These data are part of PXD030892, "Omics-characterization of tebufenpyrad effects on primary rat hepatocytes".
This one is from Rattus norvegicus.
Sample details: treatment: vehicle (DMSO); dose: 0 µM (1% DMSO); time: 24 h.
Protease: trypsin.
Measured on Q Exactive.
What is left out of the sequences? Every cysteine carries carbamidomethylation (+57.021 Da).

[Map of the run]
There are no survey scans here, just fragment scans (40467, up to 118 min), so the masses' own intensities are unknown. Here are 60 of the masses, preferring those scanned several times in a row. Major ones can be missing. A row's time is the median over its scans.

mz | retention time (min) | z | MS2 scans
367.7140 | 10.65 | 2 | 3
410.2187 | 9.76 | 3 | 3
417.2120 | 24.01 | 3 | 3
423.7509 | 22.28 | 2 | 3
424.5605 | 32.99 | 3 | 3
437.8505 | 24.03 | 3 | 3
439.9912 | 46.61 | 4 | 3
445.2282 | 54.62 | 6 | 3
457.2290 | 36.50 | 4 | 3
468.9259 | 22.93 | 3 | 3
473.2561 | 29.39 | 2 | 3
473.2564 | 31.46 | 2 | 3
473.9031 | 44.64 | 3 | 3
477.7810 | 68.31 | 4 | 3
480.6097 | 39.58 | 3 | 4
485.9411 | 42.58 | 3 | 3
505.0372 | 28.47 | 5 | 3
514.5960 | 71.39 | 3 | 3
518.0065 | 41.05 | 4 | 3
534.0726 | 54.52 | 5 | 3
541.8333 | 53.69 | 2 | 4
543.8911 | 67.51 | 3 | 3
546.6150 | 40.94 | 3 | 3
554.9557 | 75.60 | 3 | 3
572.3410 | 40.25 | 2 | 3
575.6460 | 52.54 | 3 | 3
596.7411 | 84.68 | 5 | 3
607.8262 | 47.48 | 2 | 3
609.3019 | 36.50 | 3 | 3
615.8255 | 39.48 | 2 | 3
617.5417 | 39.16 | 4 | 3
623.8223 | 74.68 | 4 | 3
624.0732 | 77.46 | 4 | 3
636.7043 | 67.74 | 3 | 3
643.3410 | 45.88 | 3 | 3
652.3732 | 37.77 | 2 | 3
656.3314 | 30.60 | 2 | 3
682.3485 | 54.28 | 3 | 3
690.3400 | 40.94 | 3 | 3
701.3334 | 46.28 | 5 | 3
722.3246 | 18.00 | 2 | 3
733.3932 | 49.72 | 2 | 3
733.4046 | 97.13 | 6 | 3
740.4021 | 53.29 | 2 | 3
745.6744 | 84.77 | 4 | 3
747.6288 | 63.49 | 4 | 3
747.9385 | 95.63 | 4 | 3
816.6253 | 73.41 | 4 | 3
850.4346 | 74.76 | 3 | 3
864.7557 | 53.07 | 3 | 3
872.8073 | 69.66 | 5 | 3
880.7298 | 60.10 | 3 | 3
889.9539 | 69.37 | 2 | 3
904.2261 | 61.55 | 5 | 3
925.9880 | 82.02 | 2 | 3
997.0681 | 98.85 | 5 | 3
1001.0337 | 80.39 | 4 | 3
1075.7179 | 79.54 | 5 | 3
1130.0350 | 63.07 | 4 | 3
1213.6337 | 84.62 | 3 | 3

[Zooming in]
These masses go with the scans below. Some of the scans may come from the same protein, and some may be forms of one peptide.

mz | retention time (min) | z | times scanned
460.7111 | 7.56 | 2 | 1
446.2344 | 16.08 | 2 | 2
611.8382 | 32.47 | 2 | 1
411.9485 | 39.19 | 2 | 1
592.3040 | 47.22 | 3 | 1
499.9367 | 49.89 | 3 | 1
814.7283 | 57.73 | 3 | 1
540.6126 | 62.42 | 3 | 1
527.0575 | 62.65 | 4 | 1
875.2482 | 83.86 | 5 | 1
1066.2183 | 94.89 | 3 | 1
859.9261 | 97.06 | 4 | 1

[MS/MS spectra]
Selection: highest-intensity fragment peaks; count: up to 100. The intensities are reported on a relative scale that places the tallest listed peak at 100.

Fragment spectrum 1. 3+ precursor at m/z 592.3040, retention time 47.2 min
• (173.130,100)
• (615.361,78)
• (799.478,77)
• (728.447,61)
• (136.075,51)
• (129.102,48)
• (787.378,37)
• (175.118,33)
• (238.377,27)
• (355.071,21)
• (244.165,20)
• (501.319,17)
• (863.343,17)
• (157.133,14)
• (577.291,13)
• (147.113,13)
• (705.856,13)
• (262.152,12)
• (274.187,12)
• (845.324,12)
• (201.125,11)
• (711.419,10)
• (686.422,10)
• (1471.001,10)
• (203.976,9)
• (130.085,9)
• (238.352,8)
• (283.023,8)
Peak annotations: y5 = 615.361 | y7 = 799.478 | y6 = 728.447 | y1 = 175.118 | y4 = 501.319 | b7 = 863.343 | y2 = 274.187 | b7-H2O = 845.324 | y6-NH3 = 711.419
Candidate peptides: {"EKSEEEMLAINNIVR": "very high"}

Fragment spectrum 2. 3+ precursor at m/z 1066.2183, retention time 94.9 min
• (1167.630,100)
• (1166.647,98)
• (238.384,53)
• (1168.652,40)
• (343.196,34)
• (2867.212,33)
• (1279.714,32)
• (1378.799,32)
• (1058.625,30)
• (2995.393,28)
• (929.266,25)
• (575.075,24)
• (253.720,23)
Peak annotations: y10 = 1166.647 | b3 = 343.196 | y11 = 1279.714 | y12 = 1378.799
Candidate peptides: {"TLQIQFNEMMGDFIFVIPALQVAHFQR with an M+3 precursor": "low"}

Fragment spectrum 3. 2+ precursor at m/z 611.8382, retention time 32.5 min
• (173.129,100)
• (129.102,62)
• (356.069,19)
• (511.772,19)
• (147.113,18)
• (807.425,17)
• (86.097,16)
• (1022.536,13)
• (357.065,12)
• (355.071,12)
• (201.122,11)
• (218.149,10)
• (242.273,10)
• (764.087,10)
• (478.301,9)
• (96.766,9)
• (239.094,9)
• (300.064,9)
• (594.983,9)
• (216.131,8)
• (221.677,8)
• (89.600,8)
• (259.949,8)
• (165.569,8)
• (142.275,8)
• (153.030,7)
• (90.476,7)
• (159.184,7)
Peak annotations: a2 = 173.129 | y1-H2O = 129.102 | y9++ = 511.772 | y1 = 147.113 | y7 = 807.425 | Imm-L/I = 86.097 | y9 = 1022.536 | b2 = 201.122 | y2 = 218.149 | y4 = 478.301 | internal SK = 216.131
Candidate peptides: {"TVSKVDDFLAK": "very high"}

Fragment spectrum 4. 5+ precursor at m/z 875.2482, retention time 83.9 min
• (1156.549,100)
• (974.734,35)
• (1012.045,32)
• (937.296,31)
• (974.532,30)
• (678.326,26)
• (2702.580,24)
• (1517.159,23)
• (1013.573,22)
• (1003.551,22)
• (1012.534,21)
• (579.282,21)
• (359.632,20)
Peak annotations: y10 = 1156.549 | b19++ = 1012.045 | b18-H2O++ = 974.532 | y6 = 678.326
Candidate peptides: {"HPLELLASVDFHPVPSIIGINSDEYGWIIPMLHPDSTMK with an M+3 precursor": "low"}

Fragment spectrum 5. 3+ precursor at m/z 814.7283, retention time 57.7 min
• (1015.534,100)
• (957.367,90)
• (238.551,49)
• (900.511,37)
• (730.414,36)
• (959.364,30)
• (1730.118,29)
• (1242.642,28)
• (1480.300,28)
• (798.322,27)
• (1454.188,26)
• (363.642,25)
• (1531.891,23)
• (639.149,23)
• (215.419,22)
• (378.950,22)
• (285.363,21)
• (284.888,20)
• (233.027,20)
Peak annotations: y9 = 1015.534 | b9 = 957.367 | y8 = 900.511 | y6 = 730.414
Candidate peptides: {"DGTSHPAMCLQNIDGLNLENLK with an M+2 precursor": "low"}

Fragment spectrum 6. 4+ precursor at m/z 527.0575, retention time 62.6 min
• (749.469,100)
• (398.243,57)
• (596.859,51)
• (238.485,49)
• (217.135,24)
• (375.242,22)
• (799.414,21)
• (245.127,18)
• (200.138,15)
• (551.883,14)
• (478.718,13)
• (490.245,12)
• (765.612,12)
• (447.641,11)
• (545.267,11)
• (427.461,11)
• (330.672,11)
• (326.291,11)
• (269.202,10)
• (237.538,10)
Peak annotations: y7 = 749.469 | y11+++ = 398.243 | y11++ = 596.859 | y7++ = 375.242 | b8 = 799.414 | internal AK = 200.138
Candidate peptides: {"SGVHTFLGIPFAKPPIGPLR with an M+1 precursor": "low"}

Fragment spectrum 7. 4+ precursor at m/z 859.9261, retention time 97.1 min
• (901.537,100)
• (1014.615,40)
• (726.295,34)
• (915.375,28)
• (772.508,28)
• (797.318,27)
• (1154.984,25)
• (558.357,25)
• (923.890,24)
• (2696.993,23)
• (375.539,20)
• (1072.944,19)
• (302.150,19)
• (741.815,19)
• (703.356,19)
Peak annotations: y8 = 901.537 | y9 = 1014.615 | b6 = 726.295 | b15-NH3++ = 915.375 | y7 = 772.508 | b7 = 797.318 | b19++ = 1154.984 | y5 = 558.357 | b15++ = 923.890 | b18-NH3++ = 1072.944
Candidate peptides: {"HEEMAQAFEDWNKTELDSFLIEITANILK with an M+1 precursor": "high"}

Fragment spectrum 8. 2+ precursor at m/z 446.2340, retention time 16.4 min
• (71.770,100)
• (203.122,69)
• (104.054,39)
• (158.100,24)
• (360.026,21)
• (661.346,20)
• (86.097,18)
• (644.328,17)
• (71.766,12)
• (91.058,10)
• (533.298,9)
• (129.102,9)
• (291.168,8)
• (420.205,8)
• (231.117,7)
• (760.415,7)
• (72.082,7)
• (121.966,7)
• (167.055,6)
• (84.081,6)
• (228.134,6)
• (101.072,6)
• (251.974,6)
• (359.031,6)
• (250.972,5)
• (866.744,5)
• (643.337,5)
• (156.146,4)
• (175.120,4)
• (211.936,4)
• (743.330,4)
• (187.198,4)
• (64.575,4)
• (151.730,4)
Peak annotations: a2 = 203.122 | Imm-M = 104.054 | y6 = 661.346 | Imm-L/I = 86.097 | y6-NH3 = 644.328 | y5 = 533.298 | y1-H2O = 129.102 | y3 = 291.168 | y4 = 420.205 | b2 = 231.117 | y7 = 760.415 | Imm-V = 72.082 | Imm-K-NH3 = 84.081 | internal VQ = 228.134 | Imm-Q = 101.072 | y6-H2O = 643.337
Candidate peptides: {"MVQLEGSK": "very high"}

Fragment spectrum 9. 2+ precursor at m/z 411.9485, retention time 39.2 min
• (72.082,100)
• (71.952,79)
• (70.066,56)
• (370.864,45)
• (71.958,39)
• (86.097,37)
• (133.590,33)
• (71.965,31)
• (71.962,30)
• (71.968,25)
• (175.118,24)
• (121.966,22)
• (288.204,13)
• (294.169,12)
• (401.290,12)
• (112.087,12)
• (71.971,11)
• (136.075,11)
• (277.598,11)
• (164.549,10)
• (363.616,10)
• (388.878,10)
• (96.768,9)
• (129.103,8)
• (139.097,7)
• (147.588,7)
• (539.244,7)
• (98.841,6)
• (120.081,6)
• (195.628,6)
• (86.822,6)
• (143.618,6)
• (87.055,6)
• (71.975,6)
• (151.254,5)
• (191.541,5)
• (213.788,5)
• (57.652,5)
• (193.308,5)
Peak annotations: no assignments
Candidate peptides: none found

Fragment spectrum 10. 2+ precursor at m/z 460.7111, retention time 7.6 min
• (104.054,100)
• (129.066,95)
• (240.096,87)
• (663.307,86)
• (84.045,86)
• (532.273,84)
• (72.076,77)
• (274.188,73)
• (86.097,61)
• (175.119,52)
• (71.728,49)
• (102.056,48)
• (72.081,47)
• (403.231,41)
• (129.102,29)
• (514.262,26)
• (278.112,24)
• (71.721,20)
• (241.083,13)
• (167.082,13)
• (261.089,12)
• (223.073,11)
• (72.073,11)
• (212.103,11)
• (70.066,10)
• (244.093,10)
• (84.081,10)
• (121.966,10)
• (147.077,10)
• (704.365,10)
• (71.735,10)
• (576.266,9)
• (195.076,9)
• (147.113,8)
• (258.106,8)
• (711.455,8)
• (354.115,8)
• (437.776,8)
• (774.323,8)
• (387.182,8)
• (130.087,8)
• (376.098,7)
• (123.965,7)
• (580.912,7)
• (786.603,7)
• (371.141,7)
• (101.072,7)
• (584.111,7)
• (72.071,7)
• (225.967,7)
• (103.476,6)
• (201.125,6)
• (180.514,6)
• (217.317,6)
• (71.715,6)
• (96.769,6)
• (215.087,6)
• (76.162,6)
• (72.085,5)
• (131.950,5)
Peak annotations: Imm-M = 104.054 | b2-H2O = 240.096 | y5 = 663.307 | Imm-E-H2O = 84.045 | y4 = 532.273 | y2 = 274.188 | y1 = 175.119 | a1 = 102.056 | Imm-V = 72.081 | y3 = 403.231 | y4-H2O = 514.262 | b2-NH3 = 241.083 | internal ME = 261.089 | b2 = 258.106 | y6-H2O++ = 387.182 | b3-H2O = 371.141 | Imm-Q = 101.072
Candidate peptides: {"EQMEEVR": "high"}

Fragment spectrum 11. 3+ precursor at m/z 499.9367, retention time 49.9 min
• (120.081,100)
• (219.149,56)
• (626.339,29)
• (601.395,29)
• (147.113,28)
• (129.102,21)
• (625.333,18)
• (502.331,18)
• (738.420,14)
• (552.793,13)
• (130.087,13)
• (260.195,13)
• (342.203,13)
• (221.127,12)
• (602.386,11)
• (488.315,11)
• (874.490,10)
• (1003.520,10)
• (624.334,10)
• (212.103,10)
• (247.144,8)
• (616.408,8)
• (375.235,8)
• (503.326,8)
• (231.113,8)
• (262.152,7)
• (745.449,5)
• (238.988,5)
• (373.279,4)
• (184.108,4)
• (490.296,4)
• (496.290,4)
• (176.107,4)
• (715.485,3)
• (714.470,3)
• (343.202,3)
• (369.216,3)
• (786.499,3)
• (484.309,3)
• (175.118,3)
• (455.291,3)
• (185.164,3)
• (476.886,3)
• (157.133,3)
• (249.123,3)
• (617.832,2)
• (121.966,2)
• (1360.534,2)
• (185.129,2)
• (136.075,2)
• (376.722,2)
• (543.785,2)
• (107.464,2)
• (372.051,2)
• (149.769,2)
Peak annotations: Imm-F = 120.081 | a2 = 219.149 | y10++ = 626.339 | y9++ = 552.793 | internal FT-CO = 221.127 | y4 = 488.315 | y7 = 874.490 | y8 = 1003.520 | b2 = 247.144 | y5 = 616.408 | y3 = 375.235 | internal FT-H2O = 231.113 | y2 = 262.152 | y6 = 745.449 | internal EKLL = 484.309 | y1 = 175.118 | internal FT = 249.123 | y9-H2O++ = 543.785
Candidate peptides: {"FVFTEEEKLLSR": "very high"}

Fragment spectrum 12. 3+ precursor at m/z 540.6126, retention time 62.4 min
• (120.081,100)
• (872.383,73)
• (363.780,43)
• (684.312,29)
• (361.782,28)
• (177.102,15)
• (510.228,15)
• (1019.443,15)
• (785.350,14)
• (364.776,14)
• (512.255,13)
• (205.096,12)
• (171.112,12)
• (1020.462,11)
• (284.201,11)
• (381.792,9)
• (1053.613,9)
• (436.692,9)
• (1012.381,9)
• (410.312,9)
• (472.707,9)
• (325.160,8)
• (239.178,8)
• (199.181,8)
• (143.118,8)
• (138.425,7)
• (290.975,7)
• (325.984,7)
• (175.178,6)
Peak annotations: Imm-F = 120.081 | y8 = 872.383 | internal GF-CO = 177.102 | y9++ = 510.228 | y9 = 1019.443 | y7 = 785.350 | y4 = 512.255 | internal GF = 205.096 | b2 = 171.112 | y8++ = 436.692 | a2 = 143.118
Candidate peptides: {"LGILGFFSTGDEHAR": "very high"}

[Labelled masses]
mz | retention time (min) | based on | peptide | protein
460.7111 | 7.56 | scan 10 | EQMEEVR | -
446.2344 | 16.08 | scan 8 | MVQLEGSK | Pgd
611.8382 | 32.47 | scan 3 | TVSKVDDFLAK | Pgd
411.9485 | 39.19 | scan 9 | not assigned | -
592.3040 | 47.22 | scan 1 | EKSEEEMLAINNIVR | Ces2e
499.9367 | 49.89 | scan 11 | FVFTEEEKLLSR | Ces2e
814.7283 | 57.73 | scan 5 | DGTSHPAMCLQNIDGLNLENLK with an M+2 precursor (uncertain) | Ces2e, if the peptide is right
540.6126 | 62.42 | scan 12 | LGILGFFSTGDEHAR | Ces2e
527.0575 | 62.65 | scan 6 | SGVHTFLGIPFAKPPIGPLR with an M+1 precursor (uncertain) | Ces2e, if the peptide is right
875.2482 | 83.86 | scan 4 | HPLELLASVDFHPVPSIIGINSDEYGWIIPMLHPDSTMK with an M+3 precursor (uncertain) | Ces2e, if the peptide is right
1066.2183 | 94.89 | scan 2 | TLQIQFNEMMGDFIFVIPALQVAHFQR with an M+3 precursor (uncertain) | Ces2e, if the peptide is right
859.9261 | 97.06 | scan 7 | HEEMAQAFEDWNKTELDSFLIEITANILK with an M+1 precursor | Pgd

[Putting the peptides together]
- Scans 1, 11 and 12: 3 peptides of Pyrethroid hydrolase Ces2e (Ces2e, G3V7J5). These scans cover residues 188-202, 303-317 and 482-493 of its 567 residues. Scans 2, 4, 5 and 6 may belong here too.
- Scans 3, 7 and 8: 3 peptides of 6-phosphogluconate dehydrogenase, decarboxylating (Pgd, P85968). These scans cover residues 35-45, 213-241 and 309-316 of its 483 residues.